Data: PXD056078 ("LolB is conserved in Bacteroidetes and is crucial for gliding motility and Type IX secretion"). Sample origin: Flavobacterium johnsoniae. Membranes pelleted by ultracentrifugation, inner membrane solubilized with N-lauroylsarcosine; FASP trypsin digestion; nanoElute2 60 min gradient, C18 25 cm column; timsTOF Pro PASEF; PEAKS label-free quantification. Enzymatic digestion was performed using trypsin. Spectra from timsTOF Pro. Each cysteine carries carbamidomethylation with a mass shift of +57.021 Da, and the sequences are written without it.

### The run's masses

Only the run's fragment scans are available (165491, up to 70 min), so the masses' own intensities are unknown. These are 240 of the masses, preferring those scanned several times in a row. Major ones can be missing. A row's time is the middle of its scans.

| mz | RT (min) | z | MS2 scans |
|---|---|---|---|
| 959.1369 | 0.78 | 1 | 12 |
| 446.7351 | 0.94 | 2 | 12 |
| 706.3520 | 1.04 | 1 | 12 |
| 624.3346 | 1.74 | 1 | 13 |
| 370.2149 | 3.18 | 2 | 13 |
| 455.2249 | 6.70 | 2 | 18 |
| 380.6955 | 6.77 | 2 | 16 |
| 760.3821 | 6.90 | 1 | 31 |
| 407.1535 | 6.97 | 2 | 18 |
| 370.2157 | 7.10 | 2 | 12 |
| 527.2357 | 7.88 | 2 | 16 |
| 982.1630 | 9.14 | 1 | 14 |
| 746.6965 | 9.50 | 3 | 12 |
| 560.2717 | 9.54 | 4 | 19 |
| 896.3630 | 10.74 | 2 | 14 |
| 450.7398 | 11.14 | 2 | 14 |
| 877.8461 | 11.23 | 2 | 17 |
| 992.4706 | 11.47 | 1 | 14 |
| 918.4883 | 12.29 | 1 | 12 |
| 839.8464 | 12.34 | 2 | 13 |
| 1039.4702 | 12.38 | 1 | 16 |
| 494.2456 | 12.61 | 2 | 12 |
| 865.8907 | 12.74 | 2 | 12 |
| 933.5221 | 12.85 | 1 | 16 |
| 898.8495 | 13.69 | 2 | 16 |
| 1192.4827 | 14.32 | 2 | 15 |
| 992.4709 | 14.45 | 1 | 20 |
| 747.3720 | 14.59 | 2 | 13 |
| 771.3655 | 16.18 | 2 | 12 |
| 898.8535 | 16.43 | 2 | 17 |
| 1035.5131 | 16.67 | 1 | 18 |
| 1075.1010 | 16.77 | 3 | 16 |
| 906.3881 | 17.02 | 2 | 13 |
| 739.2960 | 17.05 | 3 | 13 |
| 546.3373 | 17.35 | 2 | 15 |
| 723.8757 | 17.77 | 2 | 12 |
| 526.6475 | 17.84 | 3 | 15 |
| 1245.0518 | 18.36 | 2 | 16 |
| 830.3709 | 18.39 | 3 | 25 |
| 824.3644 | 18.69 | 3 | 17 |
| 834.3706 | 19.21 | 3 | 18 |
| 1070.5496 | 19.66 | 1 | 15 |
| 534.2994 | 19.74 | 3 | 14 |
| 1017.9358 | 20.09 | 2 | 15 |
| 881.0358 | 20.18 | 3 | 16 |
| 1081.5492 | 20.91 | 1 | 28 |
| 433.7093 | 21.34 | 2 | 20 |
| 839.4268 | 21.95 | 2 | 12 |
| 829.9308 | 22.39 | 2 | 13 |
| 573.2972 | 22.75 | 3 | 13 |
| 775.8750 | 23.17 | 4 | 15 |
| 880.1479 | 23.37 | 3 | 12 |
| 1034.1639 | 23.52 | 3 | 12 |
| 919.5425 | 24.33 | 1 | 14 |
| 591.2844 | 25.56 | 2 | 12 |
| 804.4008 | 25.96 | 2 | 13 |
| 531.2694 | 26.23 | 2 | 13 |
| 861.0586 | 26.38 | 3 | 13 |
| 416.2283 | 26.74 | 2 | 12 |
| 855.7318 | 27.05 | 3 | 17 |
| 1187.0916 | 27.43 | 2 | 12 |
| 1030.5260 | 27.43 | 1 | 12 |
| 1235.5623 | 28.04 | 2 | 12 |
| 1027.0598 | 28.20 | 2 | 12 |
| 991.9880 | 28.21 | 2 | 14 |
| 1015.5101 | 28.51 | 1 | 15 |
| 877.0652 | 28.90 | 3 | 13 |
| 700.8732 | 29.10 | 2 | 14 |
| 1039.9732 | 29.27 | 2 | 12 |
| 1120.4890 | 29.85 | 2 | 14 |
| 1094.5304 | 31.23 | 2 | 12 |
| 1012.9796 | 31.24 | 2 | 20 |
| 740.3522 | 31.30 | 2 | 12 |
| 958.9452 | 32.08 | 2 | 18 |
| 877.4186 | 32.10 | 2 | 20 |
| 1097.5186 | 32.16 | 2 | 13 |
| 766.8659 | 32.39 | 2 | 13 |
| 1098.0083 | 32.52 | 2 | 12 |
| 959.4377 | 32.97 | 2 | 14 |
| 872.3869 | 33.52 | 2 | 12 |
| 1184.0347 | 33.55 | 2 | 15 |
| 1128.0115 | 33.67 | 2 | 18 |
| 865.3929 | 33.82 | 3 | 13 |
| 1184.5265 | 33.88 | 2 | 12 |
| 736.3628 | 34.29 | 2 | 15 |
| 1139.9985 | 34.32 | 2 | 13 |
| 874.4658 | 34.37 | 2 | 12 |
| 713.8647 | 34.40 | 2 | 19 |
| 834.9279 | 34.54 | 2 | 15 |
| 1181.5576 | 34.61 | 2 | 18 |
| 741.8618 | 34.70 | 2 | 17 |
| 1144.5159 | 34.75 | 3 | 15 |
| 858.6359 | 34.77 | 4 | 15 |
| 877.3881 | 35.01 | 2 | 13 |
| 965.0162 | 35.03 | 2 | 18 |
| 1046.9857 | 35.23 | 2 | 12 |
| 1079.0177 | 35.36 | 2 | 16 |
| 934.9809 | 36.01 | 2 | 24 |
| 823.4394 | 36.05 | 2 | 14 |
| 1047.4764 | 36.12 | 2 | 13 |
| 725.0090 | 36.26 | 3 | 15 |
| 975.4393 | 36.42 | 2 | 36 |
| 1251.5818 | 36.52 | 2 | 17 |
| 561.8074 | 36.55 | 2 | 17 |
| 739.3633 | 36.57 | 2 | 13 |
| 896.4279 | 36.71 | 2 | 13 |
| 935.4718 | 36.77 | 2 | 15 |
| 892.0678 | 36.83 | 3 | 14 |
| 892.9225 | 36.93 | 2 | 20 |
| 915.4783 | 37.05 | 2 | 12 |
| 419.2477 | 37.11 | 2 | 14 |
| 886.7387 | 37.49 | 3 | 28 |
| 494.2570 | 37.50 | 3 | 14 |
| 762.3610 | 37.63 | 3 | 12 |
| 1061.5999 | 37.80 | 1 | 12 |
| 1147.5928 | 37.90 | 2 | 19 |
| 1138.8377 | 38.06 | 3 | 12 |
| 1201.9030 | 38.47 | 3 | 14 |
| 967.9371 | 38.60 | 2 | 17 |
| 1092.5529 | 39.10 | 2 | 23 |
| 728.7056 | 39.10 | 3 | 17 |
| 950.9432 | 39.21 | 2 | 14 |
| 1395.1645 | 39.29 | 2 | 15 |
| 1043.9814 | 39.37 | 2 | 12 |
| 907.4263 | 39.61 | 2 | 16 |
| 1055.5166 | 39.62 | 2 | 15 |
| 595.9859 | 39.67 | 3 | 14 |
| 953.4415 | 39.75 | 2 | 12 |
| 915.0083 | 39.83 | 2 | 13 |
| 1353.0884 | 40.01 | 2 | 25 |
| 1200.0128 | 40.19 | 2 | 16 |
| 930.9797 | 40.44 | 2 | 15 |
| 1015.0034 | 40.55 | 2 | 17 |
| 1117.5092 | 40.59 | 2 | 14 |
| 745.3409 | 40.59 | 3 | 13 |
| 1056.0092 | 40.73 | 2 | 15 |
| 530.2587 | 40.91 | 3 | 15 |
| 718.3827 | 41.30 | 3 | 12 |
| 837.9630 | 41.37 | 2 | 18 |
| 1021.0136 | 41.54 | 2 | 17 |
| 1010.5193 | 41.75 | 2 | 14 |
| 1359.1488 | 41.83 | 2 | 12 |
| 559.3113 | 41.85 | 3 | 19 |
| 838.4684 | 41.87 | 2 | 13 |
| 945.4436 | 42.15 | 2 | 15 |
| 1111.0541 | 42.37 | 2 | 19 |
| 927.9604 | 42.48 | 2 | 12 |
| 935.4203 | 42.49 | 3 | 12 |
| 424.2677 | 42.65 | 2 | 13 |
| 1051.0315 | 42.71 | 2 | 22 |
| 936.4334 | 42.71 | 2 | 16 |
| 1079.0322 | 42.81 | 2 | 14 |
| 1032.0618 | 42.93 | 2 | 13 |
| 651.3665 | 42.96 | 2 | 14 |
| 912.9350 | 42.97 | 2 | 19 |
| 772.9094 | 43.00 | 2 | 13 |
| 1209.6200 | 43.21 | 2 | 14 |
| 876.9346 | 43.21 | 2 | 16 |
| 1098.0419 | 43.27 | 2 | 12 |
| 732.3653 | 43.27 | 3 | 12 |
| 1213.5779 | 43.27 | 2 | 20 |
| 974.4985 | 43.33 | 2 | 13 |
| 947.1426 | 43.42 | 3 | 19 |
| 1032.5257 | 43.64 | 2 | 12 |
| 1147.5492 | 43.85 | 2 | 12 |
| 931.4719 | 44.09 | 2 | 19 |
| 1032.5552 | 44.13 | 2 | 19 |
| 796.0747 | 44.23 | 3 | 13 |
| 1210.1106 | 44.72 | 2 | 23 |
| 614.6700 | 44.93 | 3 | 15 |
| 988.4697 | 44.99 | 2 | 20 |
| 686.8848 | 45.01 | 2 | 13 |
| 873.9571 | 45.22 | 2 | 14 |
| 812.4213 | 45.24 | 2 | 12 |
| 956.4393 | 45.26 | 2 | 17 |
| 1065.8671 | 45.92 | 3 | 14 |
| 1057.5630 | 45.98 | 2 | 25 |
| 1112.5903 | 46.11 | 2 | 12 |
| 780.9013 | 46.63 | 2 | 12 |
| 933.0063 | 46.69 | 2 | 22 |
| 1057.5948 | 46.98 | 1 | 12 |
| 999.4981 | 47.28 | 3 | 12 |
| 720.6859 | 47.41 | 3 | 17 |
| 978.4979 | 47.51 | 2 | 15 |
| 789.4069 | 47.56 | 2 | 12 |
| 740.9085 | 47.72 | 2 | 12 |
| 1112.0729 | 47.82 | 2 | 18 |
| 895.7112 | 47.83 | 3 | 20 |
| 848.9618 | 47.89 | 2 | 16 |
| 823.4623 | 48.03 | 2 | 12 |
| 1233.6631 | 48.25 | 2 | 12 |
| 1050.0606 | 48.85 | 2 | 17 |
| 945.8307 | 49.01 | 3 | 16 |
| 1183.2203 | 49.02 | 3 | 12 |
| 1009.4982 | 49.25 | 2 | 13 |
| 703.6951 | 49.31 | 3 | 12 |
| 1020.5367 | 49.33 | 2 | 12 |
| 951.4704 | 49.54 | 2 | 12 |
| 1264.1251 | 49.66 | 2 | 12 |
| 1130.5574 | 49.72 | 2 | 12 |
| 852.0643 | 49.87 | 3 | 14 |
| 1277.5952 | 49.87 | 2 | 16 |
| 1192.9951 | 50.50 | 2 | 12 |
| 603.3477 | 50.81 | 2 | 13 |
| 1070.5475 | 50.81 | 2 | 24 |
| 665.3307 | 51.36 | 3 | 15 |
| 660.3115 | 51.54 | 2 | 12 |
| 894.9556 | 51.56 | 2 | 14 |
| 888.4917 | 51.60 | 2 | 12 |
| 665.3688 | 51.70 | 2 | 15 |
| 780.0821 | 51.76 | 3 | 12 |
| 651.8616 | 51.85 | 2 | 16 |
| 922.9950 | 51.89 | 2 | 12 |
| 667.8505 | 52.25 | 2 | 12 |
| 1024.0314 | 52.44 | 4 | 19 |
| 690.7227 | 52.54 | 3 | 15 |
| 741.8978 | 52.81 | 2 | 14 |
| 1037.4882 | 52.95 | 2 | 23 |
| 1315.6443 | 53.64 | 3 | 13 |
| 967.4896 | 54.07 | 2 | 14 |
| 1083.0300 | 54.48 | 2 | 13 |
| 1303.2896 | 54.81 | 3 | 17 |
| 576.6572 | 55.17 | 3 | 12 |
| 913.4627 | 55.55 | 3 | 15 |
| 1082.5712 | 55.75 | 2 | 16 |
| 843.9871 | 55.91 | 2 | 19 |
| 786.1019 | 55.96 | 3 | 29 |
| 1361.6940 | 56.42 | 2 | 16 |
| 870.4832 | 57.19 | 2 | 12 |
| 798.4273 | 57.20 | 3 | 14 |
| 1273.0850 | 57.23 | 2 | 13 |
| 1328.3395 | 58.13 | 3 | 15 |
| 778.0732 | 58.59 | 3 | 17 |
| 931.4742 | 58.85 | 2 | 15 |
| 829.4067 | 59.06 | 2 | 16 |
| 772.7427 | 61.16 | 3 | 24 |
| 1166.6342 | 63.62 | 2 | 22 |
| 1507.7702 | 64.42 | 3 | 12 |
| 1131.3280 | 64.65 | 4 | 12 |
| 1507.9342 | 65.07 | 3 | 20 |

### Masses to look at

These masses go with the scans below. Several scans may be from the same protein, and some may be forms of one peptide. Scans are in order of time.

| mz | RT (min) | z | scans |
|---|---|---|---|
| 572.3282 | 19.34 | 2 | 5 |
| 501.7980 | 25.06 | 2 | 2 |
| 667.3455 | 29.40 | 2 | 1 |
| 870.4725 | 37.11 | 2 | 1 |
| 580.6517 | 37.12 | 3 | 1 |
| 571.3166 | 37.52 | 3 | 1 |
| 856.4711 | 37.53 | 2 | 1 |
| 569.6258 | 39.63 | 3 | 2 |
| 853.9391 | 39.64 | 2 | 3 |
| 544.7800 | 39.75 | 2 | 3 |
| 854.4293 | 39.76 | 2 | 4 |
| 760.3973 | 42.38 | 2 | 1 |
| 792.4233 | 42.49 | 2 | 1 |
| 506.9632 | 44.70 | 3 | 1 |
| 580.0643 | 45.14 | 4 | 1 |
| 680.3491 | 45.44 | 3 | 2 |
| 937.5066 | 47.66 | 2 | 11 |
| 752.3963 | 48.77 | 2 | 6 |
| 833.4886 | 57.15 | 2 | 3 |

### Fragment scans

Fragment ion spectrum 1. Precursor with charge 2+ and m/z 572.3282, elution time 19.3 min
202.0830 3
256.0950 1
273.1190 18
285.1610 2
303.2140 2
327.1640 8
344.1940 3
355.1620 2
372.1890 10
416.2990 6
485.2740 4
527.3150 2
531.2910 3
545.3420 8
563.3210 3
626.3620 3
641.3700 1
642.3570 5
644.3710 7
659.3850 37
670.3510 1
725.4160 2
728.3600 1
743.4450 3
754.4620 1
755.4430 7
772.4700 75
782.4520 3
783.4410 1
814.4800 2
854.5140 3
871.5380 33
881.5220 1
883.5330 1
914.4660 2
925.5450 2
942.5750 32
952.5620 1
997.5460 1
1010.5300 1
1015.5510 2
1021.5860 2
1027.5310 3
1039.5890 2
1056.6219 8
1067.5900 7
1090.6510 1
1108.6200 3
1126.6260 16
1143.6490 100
Ion assignments: 303.2140 [y2], 416.2990 [y3], 545.3420 [y4], 659.3850 [y5], 772.4700 [y6], 871.5380 [y7], 942.5750 [y8], 1056.6219 [y9], 202.0830 [b2], 273.1190 [b3], 372.1890 [b4], 485.2740 [b5], 728.3600 [b7], 997.5460 [b9], 641.3700 [y5-H2O], 642.3570 [y5-NH3], 754.4620 [y6-H2O], 755.4430 [y6-NH3], 854.5140 [y7-NH3], 925.5450 [y8-NH3], 1039.5890 [y9-NH3], 256.0950 [b3-NH3], 355.1620 [b4-NH3], 344.1940 [a4], 563.3210 [precursor-H2O²⁺], 1143.6490 [precursor]
Assignment: SNAVINEIRK
Probability: 99%
From: UspA domain protein (Fjoh_3232, A5FEX1)

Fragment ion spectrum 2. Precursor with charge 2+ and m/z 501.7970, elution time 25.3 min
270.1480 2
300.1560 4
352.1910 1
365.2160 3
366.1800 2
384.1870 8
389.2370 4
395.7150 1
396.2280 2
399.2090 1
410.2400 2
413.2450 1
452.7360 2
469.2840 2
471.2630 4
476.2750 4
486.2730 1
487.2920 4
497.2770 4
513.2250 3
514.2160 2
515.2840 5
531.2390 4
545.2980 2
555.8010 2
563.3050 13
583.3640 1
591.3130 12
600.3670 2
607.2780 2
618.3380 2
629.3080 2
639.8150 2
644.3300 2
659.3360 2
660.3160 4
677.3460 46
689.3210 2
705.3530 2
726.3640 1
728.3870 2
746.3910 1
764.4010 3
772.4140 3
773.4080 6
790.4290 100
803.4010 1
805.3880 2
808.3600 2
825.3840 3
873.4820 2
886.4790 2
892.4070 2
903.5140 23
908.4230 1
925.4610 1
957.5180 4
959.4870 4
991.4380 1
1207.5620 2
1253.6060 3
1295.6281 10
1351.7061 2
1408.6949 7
Ion assignments: 389.2370 [y3], 476.2750 [y4], 563.3050 [y5], 677.3460 [y6], 790.4290 [y7], 395.7150 [y7²⁺], 903.5140 [y8], 545.2980 [y5-H2O], 659.3360 [y6-H2O], 660.3160 [y6-NH3], 772.4140 [y7-H2O], 773.4080 [y7-NH3], 886.4790 [y8-NH3]
Assignment: VLLNSSIEK
Probability: 99%
From: UspA domain protein (Fjoh_3232, A5FEX1)

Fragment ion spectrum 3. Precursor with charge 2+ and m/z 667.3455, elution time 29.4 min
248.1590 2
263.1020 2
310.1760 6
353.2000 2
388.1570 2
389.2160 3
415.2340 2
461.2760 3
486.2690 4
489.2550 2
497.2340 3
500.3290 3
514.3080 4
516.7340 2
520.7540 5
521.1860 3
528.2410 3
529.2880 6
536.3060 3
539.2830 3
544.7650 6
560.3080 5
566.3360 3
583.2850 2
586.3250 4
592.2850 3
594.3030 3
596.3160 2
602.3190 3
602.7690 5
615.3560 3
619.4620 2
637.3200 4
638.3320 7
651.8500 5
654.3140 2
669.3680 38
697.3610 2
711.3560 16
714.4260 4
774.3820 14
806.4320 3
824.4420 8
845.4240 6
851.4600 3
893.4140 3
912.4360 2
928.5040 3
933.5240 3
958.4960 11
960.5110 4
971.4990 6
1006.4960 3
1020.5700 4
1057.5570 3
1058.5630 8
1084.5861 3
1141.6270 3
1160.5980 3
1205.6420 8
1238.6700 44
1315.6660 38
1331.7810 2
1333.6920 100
Ion assignments: 310.1760 [y2], 586.3250 [y4], 714.4260 [y5], 928.5040 [y7], 1057.5570 [y8], 529.2880 [y8²⁺], 521.1860 [b4], 594.3030 [y9-NH3²⁺], 388.1570 [b3-H2O], 893.4140 [b7-H2O], 1006.4960 [b8-H2O]
Assignment: EFEDVKYIYK
Probability: 65%
From: UspA domain protein (Fjoh_3232, A5FEX1), if the peptide is right

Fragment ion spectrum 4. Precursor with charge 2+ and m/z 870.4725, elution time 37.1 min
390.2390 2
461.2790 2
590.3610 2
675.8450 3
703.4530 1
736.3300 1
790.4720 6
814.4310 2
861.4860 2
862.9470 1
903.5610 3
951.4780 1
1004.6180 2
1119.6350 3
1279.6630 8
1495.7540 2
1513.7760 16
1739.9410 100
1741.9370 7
Ion assignments: 590.3610 [y5], 703.4530 [y6], 790.4720 [y7], 903.5610 [y8], 1004.6180 [y9], 1119.6350 [y10], 1279.6630 [y11], 675.8450 [y12²⁺], 1513.7760 [y13], 390.2390 [b3], 461.2790 [b4], 736.3300 [b6], 1495.7540 [y13-H2O], 1739.9410 [precursor]
Assignment: ILYACDTLSLSSIKR
Probability: 99%
From: UspA domain protein (Fjoh_3232, A5FEX1)

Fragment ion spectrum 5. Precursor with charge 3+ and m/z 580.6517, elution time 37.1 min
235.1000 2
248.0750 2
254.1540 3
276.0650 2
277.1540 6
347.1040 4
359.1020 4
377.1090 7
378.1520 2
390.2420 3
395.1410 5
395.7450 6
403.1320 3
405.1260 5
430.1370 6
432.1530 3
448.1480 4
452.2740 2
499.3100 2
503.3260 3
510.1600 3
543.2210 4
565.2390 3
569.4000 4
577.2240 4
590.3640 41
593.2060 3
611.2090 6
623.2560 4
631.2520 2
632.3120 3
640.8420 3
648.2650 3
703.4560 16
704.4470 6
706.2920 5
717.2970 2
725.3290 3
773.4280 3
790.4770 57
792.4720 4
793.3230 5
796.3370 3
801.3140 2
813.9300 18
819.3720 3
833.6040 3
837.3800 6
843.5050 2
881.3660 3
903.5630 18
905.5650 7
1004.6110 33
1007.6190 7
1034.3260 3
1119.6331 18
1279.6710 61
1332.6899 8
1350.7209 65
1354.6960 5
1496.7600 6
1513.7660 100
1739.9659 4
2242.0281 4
Same neutral mass as scan 4, at another charge and at about the same time. Shared peaks include that scan's y5, y6, y7, y8, y9, y10, y11 and y13.
Ion assignments: 503.3260 [y4], 590.3640 [y5], 703.4560 [y6], 790.4770 [y7], 395.7450 [y7²⁺], 903.5630 [y8], 1004.6110 [y9], 1119.6331 [y10], 1279.6710 [y11], 1350.7209 [y12], 1513.7660 [y13], 813.9300 [y14²⁺], 390.2420 [b3], 837.3800 [b7], 1332.6899 [y12-H2O], 1496.7600 [y13-NH3], 819.3720 [b7-H2O], 276.0650 [int CD], 277.1540 [int LY], 347.1040 [int ACD], 395.1410 [int YAC], 448.1480 [int ACDT]
Assignment: ILYACDTLSLSSIKR
Probability: 99%
From: UspA domain protein (Fjoh_3232, A5FEX1)

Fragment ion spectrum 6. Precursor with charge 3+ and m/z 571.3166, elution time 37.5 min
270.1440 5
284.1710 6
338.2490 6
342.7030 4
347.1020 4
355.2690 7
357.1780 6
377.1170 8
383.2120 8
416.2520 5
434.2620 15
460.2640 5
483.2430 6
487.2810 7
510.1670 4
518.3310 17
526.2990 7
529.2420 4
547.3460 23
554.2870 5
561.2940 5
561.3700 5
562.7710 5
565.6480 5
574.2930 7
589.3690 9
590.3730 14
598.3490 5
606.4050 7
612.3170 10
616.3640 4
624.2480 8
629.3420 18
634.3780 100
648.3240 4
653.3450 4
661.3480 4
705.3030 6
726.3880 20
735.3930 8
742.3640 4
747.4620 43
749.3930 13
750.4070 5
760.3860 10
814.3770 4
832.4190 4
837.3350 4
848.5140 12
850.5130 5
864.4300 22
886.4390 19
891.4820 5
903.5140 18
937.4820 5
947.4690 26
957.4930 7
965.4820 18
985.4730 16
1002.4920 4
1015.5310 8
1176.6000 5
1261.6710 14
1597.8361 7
Ion assignments: 434.2620 [y4], 547.3460 [y5], 634.3780 [y6], 747.4620 [y7], 848.5140 [y8], 355.2690 [b3], 518.3310 [b4], 589.3690 [b5], 749.3930 [b6], 864.4300 [b7], 965.4820 [b8], 483.2430 [b8²⁺], 416.2520 [y4-H2O], 616.3640 [y6-H2O], 1176.6000 [y11-H2O], 338.2490 [b3-NH3], 947.4690 [b8-H2O], 574.2930 [b10-H2O²⁺], 1261.6710 [b11-NH3], 937.4820 [a8], 565.6480 [precursor-NH3³⁺], 347.1020 [int ACD], 510.1670 [int YACD]
Assignment: KILYACDTLSLSSIK
Probability: 99%
From: UspA domain protein (Fjoh_3232, A5FEX1)

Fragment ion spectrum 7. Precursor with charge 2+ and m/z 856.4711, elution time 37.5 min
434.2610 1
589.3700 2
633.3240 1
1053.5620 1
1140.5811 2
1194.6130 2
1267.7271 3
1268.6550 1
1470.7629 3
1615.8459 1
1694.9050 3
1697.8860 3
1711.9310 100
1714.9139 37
Ion assignments: 434.2610 [y4], 1194.6130 [y11], 1470.7629 [y13], 589.3700 [b5], 1711.9310 [precursor]
Assignment: KILYACDTLSLSSIK
Probability: 90%
From: UspA domain protein (Fjoh_3232, A5FEX1)

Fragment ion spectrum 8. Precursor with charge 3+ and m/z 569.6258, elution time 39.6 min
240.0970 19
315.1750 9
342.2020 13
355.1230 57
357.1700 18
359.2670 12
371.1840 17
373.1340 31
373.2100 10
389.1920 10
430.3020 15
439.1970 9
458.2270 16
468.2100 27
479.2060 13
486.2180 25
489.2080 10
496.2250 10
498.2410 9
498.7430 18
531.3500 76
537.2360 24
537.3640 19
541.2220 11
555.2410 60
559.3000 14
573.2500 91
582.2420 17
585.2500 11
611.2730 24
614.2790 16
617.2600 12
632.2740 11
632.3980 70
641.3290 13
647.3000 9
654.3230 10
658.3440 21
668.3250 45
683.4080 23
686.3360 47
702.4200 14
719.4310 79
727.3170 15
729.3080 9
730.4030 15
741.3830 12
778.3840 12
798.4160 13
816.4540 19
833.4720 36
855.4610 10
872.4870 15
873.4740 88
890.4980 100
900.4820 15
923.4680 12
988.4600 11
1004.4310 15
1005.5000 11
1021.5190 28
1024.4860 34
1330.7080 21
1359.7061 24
Ion assignments: 359.2670 [y3], 430.3020 [y4], 531.3500 [y5], 632.3980 [y6], 719.4310 [y7], 833.4720 [y8], 890.4980 [y9], 458.2270 [b4], 573.2500 [b5], 686.3360 [b6], 816.4540 [y8-NH3], 872.4870 [y9-H2O], 873.4740 [y9-NH3], 559.3000 [y11-NH3²⁺], 1359.7061 [y13-H2O], 555.2410 [b5-H2O], 668.3250 [b6-H2O], 658.3440 [a6], 355.1230 [int EQD-H2O], 373.1340 [int EQD], 373.2100 [int TTAV], 486.2180 [int LEQD]
Assignment: SLEQDLMGNSTTAVIK
Probability: 99%
From: UspA domain protein (Fjoh_3232, A5FEX1)

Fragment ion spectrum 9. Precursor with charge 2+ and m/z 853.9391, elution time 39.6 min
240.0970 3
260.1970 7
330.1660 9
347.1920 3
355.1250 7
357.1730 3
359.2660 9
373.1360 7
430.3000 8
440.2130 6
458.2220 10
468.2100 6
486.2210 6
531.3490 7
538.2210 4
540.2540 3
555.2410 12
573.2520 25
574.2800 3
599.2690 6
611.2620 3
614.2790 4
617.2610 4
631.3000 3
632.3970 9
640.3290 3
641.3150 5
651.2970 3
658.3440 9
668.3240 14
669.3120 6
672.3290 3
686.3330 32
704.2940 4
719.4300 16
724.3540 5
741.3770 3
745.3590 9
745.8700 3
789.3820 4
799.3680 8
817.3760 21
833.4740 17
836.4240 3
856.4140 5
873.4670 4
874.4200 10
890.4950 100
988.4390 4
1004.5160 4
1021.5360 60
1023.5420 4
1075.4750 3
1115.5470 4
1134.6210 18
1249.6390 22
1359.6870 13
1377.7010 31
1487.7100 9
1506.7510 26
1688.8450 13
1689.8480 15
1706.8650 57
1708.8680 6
The same neutral mass as scan 8, at another charge and at about the same time. Recurring here: scan 8's b6, y3, y4, y5, y6, y7, y8 and y9.
Ion assignments: 260.1970 [y2], 359.2660 [y3], 430.3000 [y4], 531.3490 [y5], 632.3970 [y6], 719.4300 [y7], 833.4740 [y8], 890.4950 [y9], 1021.5360 [y10], 1134.6210 [y11], 1249.6390 [y12], 1377.7010 [y13], 1506.7510 [y14], 330.1660 [b3], 458.2220 [b4], 573.2520 [b5], 686.3330 [b6], 817.3760 [b7], 988.4390 [b9], 1075.4750 [b10], 873.4670 [y9-NH3], 1004.5160 [y10-NH3], 1359.6870 [y13-H2O], 745.3590 [y14-NH3²⁺], 440.2130 [b4-H2O], 555.2410 [b5-H2O], 668.3240 [b6-H2O], 669.3120 [b6-NH3], 799.3680 [b7-H2O], 658.3440 [a6], 789.3820 [a7], 1706.8650 [precursor], 355.1250 [int EQD-H2O], 373.1360 [int EQD], 486.2210 [int LEQD]
Assignment: SLEQDLMGNSTTAVIK
Probability: 99%
From: UspA domain protein (Fjoh_3232, A5FEX1)

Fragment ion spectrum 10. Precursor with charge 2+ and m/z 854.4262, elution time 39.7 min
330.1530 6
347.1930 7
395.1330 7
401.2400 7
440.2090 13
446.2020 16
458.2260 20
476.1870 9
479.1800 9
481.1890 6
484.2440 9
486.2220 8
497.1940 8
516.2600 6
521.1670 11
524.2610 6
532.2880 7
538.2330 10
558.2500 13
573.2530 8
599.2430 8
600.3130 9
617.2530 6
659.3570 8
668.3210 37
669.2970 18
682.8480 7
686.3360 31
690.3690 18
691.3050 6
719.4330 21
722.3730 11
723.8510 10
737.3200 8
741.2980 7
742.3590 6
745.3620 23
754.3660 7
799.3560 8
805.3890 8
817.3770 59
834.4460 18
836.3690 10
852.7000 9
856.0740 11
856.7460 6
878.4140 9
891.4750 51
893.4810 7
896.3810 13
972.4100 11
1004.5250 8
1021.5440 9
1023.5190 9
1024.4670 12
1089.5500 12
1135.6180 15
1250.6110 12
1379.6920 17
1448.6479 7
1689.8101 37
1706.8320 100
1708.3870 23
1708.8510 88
Relative to scan 9, the neutral mass is about 0.97 Da heavier. Recurring here: that scan's b4, b5, b6, b7 and y7. Shifted by that mass: that scan's y8 to 834.4460, y9 to 891.4750, y11 to 1135.6180, y12 to 1250.6110.
Ion assignments: 719.4330 [y7], 834.4460 [y8], 891.4750 [y9], 1135.6180 [y11], 1250.6110 [y12], 754.3660 [y14²⁺], 458.2260 [b4], 573.2530 [b5], 686.3360 [b6], 817.3770 [b7], 1448.6479 [b14], 1004.5250 [y10-H2O], 745.3620 [y14-H2O²⁺], 440.2090 [b4-H2O], 668.3210 [b6-H2O], 669.2970 [b6-NH3], 799.3560 [b7-H2O], 972.4100 [b9-NH3], 486.2220 [int LEQD]
Assignment: SLEQDLMGN(deam)STTAVIK
Probability: 98%
From: UspA domain protein (Fjoh_3232, A5FEX1)

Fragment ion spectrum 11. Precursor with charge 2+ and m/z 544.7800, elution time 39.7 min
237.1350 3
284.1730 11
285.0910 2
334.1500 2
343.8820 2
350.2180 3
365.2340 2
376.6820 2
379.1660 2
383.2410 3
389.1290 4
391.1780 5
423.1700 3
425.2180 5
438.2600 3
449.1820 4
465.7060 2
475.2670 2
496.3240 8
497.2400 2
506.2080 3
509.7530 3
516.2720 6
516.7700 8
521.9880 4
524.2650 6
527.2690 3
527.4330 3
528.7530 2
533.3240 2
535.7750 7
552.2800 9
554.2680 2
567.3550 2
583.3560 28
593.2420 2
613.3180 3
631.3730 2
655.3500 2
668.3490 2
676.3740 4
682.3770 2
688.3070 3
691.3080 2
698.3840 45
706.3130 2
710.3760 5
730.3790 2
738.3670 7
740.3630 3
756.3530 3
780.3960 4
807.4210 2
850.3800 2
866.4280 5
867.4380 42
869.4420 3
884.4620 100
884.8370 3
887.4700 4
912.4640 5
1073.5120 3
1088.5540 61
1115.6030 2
Ion assignments: 284.1730 [y2], 383.2410 [y3], 496.3240 [y4], 583.3560 [y5], 698.3840 [y6], 884.4620 [y7], 516.2720 [y8²⁺], 391.1780 [b3], 506.2080 [b4], 593.2420 [b5], 706.3130 [b6], 867.4380 [y7-NH3], 688.3070 [b6-H2O], 535.7750 [precursor-H2O²⁺], 1088.5540 [precursor], 237.1350 [int VH], 350.2180 [int LVH], 449.1820 [int FWD]
Assignment: GFWDSLVHK
Probability: 99%
From: UspA domain protein (Fjoh_3232, A5FEX1)

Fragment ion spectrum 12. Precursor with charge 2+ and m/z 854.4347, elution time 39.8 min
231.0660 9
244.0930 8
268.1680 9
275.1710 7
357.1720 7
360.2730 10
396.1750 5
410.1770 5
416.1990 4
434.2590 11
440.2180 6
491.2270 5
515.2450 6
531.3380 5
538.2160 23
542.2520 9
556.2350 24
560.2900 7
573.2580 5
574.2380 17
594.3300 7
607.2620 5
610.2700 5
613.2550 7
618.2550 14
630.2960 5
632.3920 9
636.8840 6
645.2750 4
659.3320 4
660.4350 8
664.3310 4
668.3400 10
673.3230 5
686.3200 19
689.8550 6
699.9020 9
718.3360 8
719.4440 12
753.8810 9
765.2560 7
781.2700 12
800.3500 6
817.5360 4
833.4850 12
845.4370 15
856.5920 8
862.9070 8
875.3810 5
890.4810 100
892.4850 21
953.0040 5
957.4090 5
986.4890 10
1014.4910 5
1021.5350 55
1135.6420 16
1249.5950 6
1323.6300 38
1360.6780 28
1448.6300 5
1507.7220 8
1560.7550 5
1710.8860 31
Ion assignments: 632.3920 [y6], 719.4440 [y7], 833.4850 [y8], 890.4810 [y9], 1021.5350 [y10], 753.8810 [y14²⁺], 573.2580 [b5], 1560.7550 [b15], 1360.6780 [y13-NH3], 440.2180 [b4-H2O], 556.2350 [b5-NH3], 800.3500 [b7-NH3], 845.4370 [precursor-NH3²⁺], 416.1990 [int LMGN]
Assignment: SLEQDLMGNSTTAVIK picked at isotope +1
Probability: 65%
Lower-ranked matches: SLEQ(deam)DLMGNSTTAVIK - 25%
From: UspA domain protein (Fjoh_3232, A5FEX1)

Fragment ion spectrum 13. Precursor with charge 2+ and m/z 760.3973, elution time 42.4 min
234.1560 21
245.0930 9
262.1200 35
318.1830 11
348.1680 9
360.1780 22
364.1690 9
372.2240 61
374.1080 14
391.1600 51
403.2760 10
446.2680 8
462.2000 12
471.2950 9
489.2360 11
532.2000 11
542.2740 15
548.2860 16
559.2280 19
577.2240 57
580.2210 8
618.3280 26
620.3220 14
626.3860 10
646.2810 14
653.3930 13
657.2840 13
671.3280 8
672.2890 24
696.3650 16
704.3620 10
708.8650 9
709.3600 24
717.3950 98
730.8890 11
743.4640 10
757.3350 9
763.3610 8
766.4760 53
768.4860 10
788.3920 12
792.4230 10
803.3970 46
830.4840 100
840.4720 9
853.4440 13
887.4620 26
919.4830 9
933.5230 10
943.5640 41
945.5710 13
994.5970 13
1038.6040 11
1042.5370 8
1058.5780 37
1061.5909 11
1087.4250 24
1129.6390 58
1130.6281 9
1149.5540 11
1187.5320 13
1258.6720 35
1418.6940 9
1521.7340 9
Ion assignments: 372.2240 [y3], 471.2950 [y4], 618.3280 [y5], 717.3950 [y6], 830.4840 [y7], 943.5640 [y8], 1058.5780 [y9], 1129.6390 [y10], 1258.6720 [y11], 262.1200 [b2], 391.1600 [b3], 462.2000 [b4], 577.2240 [b5], 803.3970 [b7], 994.5970 [y9-CH4SO], 245.0930 [b2-NH3], 672.2890 [b6-H2O]
Assignment: NFEADILVM(ox)VPQK
Probability: 99%
From: UspA domain protein (Fjoh_3232, A5FEX1)

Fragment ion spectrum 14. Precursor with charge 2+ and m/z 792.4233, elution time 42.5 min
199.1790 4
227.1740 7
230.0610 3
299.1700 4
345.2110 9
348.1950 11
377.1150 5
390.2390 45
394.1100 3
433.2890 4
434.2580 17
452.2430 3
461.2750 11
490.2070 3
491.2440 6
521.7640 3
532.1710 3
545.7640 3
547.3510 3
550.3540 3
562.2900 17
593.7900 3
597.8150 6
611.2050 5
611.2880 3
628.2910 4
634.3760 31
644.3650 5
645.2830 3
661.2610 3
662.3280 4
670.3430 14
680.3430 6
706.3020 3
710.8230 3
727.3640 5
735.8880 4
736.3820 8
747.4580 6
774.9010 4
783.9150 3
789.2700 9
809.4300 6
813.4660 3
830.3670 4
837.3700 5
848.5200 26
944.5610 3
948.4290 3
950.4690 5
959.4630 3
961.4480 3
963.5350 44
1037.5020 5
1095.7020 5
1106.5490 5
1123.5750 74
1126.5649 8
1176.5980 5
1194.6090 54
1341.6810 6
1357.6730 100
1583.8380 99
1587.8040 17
Compared with scan 7, the neutral mass is about 128.10 Da lighter. Recurring here: scan 7's y4 and y11. Moved by the same mass: that scan's b5 to 461.2750 (b4 here).
Ion assignments: 434.2580 [y4], 547.3510 [y5], 634.3760 [y6], 747.4580 [y7], 848.5200 [y8], 963.5350 [y9], 1123.5750 [y10], 562.2900 [y10²⁺], 1194.6090 [y11], 597.8150 [y11²⁺], 1357.6730 [y12], 735.8880 [y13²⁺], 227.1740 [b2], 390.2390 [b3], 461.2750 [b4], 837.3700 [b7], 950.4690 [b8], 1037.5020 [b9], 1106.5490 [y10-NH3], 1176.5980 [y11-H2O], 670.3430 [y12-H2O²⁺], 727.3640 [y13-NH3²⁺], 199.1790 [a2], 783.9150 [precursor-NH3²⁺], 1583.8380 [precursor], 348.1950 [int LYA], 377.1150 [int CDT]
Assignment: ILYACDTLSLSSIK
Probability: 99%
From: UspA domain protein (Fjoh_3232, A5FEX1)

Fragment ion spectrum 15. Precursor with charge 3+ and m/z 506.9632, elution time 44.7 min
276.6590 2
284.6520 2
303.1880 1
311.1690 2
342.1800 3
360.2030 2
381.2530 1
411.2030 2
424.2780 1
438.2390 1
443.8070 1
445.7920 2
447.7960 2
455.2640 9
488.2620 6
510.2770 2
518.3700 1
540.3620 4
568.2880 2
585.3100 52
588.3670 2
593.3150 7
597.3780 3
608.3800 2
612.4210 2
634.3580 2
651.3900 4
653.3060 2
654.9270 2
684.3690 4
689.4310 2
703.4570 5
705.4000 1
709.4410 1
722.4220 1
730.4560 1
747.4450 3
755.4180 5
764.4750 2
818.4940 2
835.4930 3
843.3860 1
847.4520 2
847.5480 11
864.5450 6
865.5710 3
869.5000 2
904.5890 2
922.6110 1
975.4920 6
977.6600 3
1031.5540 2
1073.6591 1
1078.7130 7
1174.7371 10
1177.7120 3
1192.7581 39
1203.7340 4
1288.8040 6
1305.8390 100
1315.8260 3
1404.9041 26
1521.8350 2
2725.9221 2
Ion assignments: 360.2030 [y3], 488.2620 [y4], 585.3100 [y5], 684.3690 [y6], 755.4180 [y7], 1177.7120 [y11], 342.1800 [b3], 455.2640 [b4], 651.3900 [b6], 764.4750 [b7], 835.4930 [b8], 568.2880 [y5-NH3], 284.6520 [y5-NH3²⁺], 438.2390 [b4-NH3], 634.3580 [b6-NH3], 747.4450 [b7-NH3], 818.4940 [b8-NH3], 381.2530 [int PVLA], 411.2030 [int PQNA]
Assignment: NLNIPVLAVPQNAR
Probability: 99%
From: UspA domain protein (Fjoh_3232, A5FEX1)
Probable second peptide in the scan: LVLNTIPRPLLIR/3 at m/z 506.67, with 1078.7130 [y9], 1192.7581 [y10], 1305.8390 [y11], 1404.9041 [y12]

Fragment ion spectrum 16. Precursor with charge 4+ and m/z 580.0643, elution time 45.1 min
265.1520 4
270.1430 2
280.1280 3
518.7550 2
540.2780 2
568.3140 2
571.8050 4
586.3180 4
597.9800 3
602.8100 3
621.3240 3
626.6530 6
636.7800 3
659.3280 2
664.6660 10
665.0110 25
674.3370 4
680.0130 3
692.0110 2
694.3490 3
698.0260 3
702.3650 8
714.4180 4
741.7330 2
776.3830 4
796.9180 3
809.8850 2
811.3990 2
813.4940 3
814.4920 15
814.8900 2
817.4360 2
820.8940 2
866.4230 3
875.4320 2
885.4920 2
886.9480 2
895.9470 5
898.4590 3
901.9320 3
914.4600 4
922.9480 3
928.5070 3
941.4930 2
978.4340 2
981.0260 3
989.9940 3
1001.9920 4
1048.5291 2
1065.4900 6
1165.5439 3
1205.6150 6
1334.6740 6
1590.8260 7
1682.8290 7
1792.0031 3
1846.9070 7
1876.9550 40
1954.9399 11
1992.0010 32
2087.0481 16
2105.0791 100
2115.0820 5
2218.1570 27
Compared with scan 2, this peptide measures about 1314.65 Da heavier. Shifted by that mass: scan 2's y6 to 1992.0010 (y16 here), y7 to 2105.0791 (y17 here), y8 to 2218.1570 (y18 here).
Ion assignments: 586.3180 [y4], 714.4180 [y5], 813.4940 [y6], 928.5070 [y7], 602.8100 [y9²⁺], 1590.8260 [y12], 895.9470 [y14²⁺], 626.6530 [y15³⁺], 1992.0010 [y16], 664.6660 [y16³⁺], 2105.0791 [y17], 702.3650 [y17³⁺], 2218.1570 [y18], 568.3140 [y4-H2O], 886.9480 [y14-H2O²⁺], 2087.0481 [y17-H2O], 1876.9550 [b16-H2O]
Assignment: VLLNSSIEKEFEDVKYIYK
Probability: 99%
From: UspA domain protein (Fjoh_3232, A5FEX1)

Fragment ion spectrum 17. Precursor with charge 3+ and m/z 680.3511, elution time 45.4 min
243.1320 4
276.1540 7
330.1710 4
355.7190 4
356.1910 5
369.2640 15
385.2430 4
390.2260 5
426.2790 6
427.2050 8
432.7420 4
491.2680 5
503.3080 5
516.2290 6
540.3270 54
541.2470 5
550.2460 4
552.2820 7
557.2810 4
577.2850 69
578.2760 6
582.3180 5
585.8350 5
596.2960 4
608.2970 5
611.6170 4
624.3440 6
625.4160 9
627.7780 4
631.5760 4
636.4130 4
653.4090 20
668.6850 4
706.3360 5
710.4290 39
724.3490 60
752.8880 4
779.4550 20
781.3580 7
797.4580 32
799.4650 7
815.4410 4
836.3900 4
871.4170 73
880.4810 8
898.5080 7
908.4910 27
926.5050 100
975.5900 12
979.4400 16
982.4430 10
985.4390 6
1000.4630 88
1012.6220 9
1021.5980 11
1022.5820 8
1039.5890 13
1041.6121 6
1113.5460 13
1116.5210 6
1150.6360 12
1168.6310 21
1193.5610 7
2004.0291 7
Ion assignments: 276.1540 [y2], 577.2850 [y5], 724.3490 [y6], 871.4170 [y7], 1000.4630 [y8], 1113.5460 [y9], 557.2810 [y9²⁺], 369.2640 [b3], 426.2790 [b4], 540.3270 [b5], 653.4090 [b6], 710.4290 [b7], 355.7190 [b7²⁺], 797.4580 [b8], 926.5050 [b9], 1039.5890 [b10], 1168.6310 [b11], 706.3360 [y6-H2O], 427.2050 [y7-H2O²⁺], 982.4430 [y8-H2O], 779.4550 [b8-H2O], 390.2260 [b8-H2O²⁺], 908.4910 [b9-H2O], 1150.6360 [b11-H2O], 625.4160 [a6], 898.5080 [a9], 243.1320 [int EI]
Assignment: RVIGNLGSEIEFFSVDEK
Probability: 99%
From: UspA domain protein (Fjoh_3232, A5FEX1)

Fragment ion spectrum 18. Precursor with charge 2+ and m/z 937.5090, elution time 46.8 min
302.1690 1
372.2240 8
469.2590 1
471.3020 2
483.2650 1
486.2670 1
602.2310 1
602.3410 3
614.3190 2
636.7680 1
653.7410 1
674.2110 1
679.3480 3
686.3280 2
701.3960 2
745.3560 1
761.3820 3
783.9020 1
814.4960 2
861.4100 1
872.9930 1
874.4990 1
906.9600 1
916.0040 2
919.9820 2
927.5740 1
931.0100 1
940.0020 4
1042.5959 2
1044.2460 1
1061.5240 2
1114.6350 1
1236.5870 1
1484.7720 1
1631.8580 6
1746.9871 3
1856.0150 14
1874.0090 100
Ion assignments: 372.2240 [y3], 602.3410 [y5], 701.3960 [y6], 814.4960 [y7], 927.5740 [y8], 1042.5959 [y9], 1631.8580 [y14], 872.9930 [y15²⁺], 761.3820 [b6], 614.3190 [b5-H2O], 1484.7720 [b13-H2O], 1874.0090 [precursor]
Assignment: EIKNFEADILVMVPQK
Probability: 99%
From: UspA domain protein (Fjoh_3232, A5FEX1)

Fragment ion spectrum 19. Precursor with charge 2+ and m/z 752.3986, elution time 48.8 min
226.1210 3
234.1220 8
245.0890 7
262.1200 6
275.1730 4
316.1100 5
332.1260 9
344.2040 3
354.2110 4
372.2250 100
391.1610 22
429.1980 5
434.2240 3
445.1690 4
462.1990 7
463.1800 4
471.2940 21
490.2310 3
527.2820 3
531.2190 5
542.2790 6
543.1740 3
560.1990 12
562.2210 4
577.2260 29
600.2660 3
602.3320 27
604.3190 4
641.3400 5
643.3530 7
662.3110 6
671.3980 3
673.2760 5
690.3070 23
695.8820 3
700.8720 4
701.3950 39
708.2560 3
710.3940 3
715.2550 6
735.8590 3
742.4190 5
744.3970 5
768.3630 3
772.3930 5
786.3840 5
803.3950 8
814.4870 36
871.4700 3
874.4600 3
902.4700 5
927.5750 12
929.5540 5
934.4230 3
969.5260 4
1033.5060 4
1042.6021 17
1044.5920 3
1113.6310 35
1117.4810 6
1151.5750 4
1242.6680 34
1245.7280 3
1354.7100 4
Against scan 13, this peptide measures about 16.00 Da lighter. Shared peaks include scan 13's b2, b3, b4, b5, b7, y3 and y4. Moved by the same mass: that scan's y5 to 602.3320, y6 to 701.3950, y7 to 814.4870, y8 to 927.5750, y9 to 1042.6021.
Ion assignments: 275.1730 [y2], 372.2250 [y3], 471.2940 [y4], 602.3320 [y5], 701.3950 [y6], 814.4870 [y7], 927.5750 [y8], 1042.6021 [y9], 1113.6310 [y10], 1242.6680 [y11], 262.1200 [b2], 391.1610 [b3], 462.1990 [b4], 577.2260 [b5], 690.3070 [b6], 803.3950 [b7], 902.4700 [b8], 1033.5060 [b9], 245.0890 [b2-NH3], 445.1690 [b4-NH3], 560.1990 [b5-NH3], 673.2760 [b6-NH3], 234.1220 [a2], 662.3110 [a6], 226.1210 [int PQ], 429.1980 [int EADI], 463.1800 [int FEAD]
Assignment: NFEADILVMVPQK
Probability: 99%
From: UspA domain protein (Fjoh_3232, A5FEX1)

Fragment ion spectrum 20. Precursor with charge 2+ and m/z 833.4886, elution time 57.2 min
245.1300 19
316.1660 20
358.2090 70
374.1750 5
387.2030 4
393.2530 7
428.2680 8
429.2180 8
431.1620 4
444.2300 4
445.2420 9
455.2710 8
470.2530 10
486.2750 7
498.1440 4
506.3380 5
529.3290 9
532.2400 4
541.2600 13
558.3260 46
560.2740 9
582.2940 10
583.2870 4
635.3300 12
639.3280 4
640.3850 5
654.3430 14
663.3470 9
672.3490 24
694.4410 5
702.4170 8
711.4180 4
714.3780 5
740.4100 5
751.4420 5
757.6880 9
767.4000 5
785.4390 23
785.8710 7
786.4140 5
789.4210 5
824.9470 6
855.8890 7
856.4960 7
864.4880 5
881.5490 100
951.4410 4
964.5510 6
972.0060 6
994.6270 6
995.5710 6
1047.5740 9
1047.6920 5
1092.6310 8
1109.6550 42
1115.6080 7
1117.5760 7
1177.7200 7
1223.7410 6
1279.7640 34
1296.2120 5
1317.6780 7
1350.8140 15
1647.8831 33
Ion assignments: 358.2090 [y3], 558.3260 [y5], 881.5490 [y8], 994.6270 [y9], 1109.6550 [y10], 1279.7640 [y12], 640.3850 [y12²⁺], 1350.8140 [y13], 711.4180 [y14²⁺], 245.1300 [b2], 316.1660 [b3], 387.2030 [b4], 444.2300 [b5], 672.3490 [b7], 995.5710 [b10], 1092.6310 [y10-NH3], 702.4170 [y14-H2O²⁺], 767.4000 [b8-H2O]
Assignment: IMAAGLDIPLLSIPKN
Probability: 99%
From: UspA domain protein (Fjoh_3232, A5FEX1)

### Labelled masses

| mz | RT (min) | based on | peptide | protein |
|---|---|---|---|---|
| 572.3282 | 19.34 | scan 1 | SNAVINEIRK | UspA domain protein (A5FEX1) |
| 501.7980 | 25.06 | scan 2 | VLLNSSIEK | UspA domain protein (A5FEX1) |
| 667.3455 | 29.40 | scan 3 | EFEDVKYIYK (uncertain) | UspA domain protein (A5FEX1), if the peptide is right |
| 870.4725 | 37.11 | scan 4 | ILYACDTLSLSSIKR | UspA domain protein (A5FEX1) |
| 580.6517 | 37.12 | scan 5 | ILYACDTLSLSSIKR | UspA domain protein (A5FEX1) |
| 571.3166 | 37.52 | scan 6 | KILYACDTLSLSSIK | UspA domain protein (A5FEX1) |
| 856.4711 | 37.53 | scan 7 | KILYACDTLSLSSIK | UspA domain protein (A5FEX1) |
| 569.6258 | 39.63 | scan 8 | SLEQDLMGNSTTAVIK | UspA domain protein (A5FEX1) |
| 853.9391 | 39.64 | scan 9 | SLEQDLMGNSTTAVIK | UspA domain protein (A5FEX1) |
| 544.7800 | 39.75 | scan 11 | GFWDSLVHK | UspA domain protein (A5FEX1) |
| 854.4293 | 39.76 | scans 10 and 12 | SLEQDLMGN(deam)STTAVIK | UspA domain protein (A5FEX1) |
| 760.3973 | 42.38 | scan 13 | NFEADILVM(ox)VPQK | UspA domain protein (A5FEX1) |
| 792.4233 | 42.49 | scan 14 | ILYACDTLSLSSIK | UspA domain protein (A5FEX1) |
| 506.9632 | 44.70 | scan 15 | NLNIPVLAVPQNAR | UspA domain protein (A5FEX1) |
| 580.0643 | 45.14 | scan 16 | VLLNSSIEKEFEDVKYIYK | UspA domain protein (A5FEX1) |
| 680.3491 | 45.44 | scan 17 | RVIGNLGSEIEFFSVDEK | UspA domain protein (A5FEX1) |
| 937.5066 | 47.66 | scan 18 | EIKNFEADILVMVPQK | UspA domain protein (A5FEX1) |
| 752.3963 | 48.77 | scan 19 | NFEADILVMVPQK | UspA domain protein (A5FEX1) |
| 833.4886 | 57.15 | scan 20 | IMAAGLDIPLLSIPKN | UspA domain protein (A5FEX1) |

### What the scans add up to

- Scans 1, 2, 4, 5, 6, 7, 8, 9, 10, 11, 12, 13, 14, 15, 16, 17, 18, 19 and 20: 13 peptides of UspA domain protein (Fjoh_3232, A5FEX1). These scans cover residues 116-145, 151-166, 172-189, 200-218, 222-247, 249-257 and 262-277 of its 277 residues. Scan 3 may belong here too.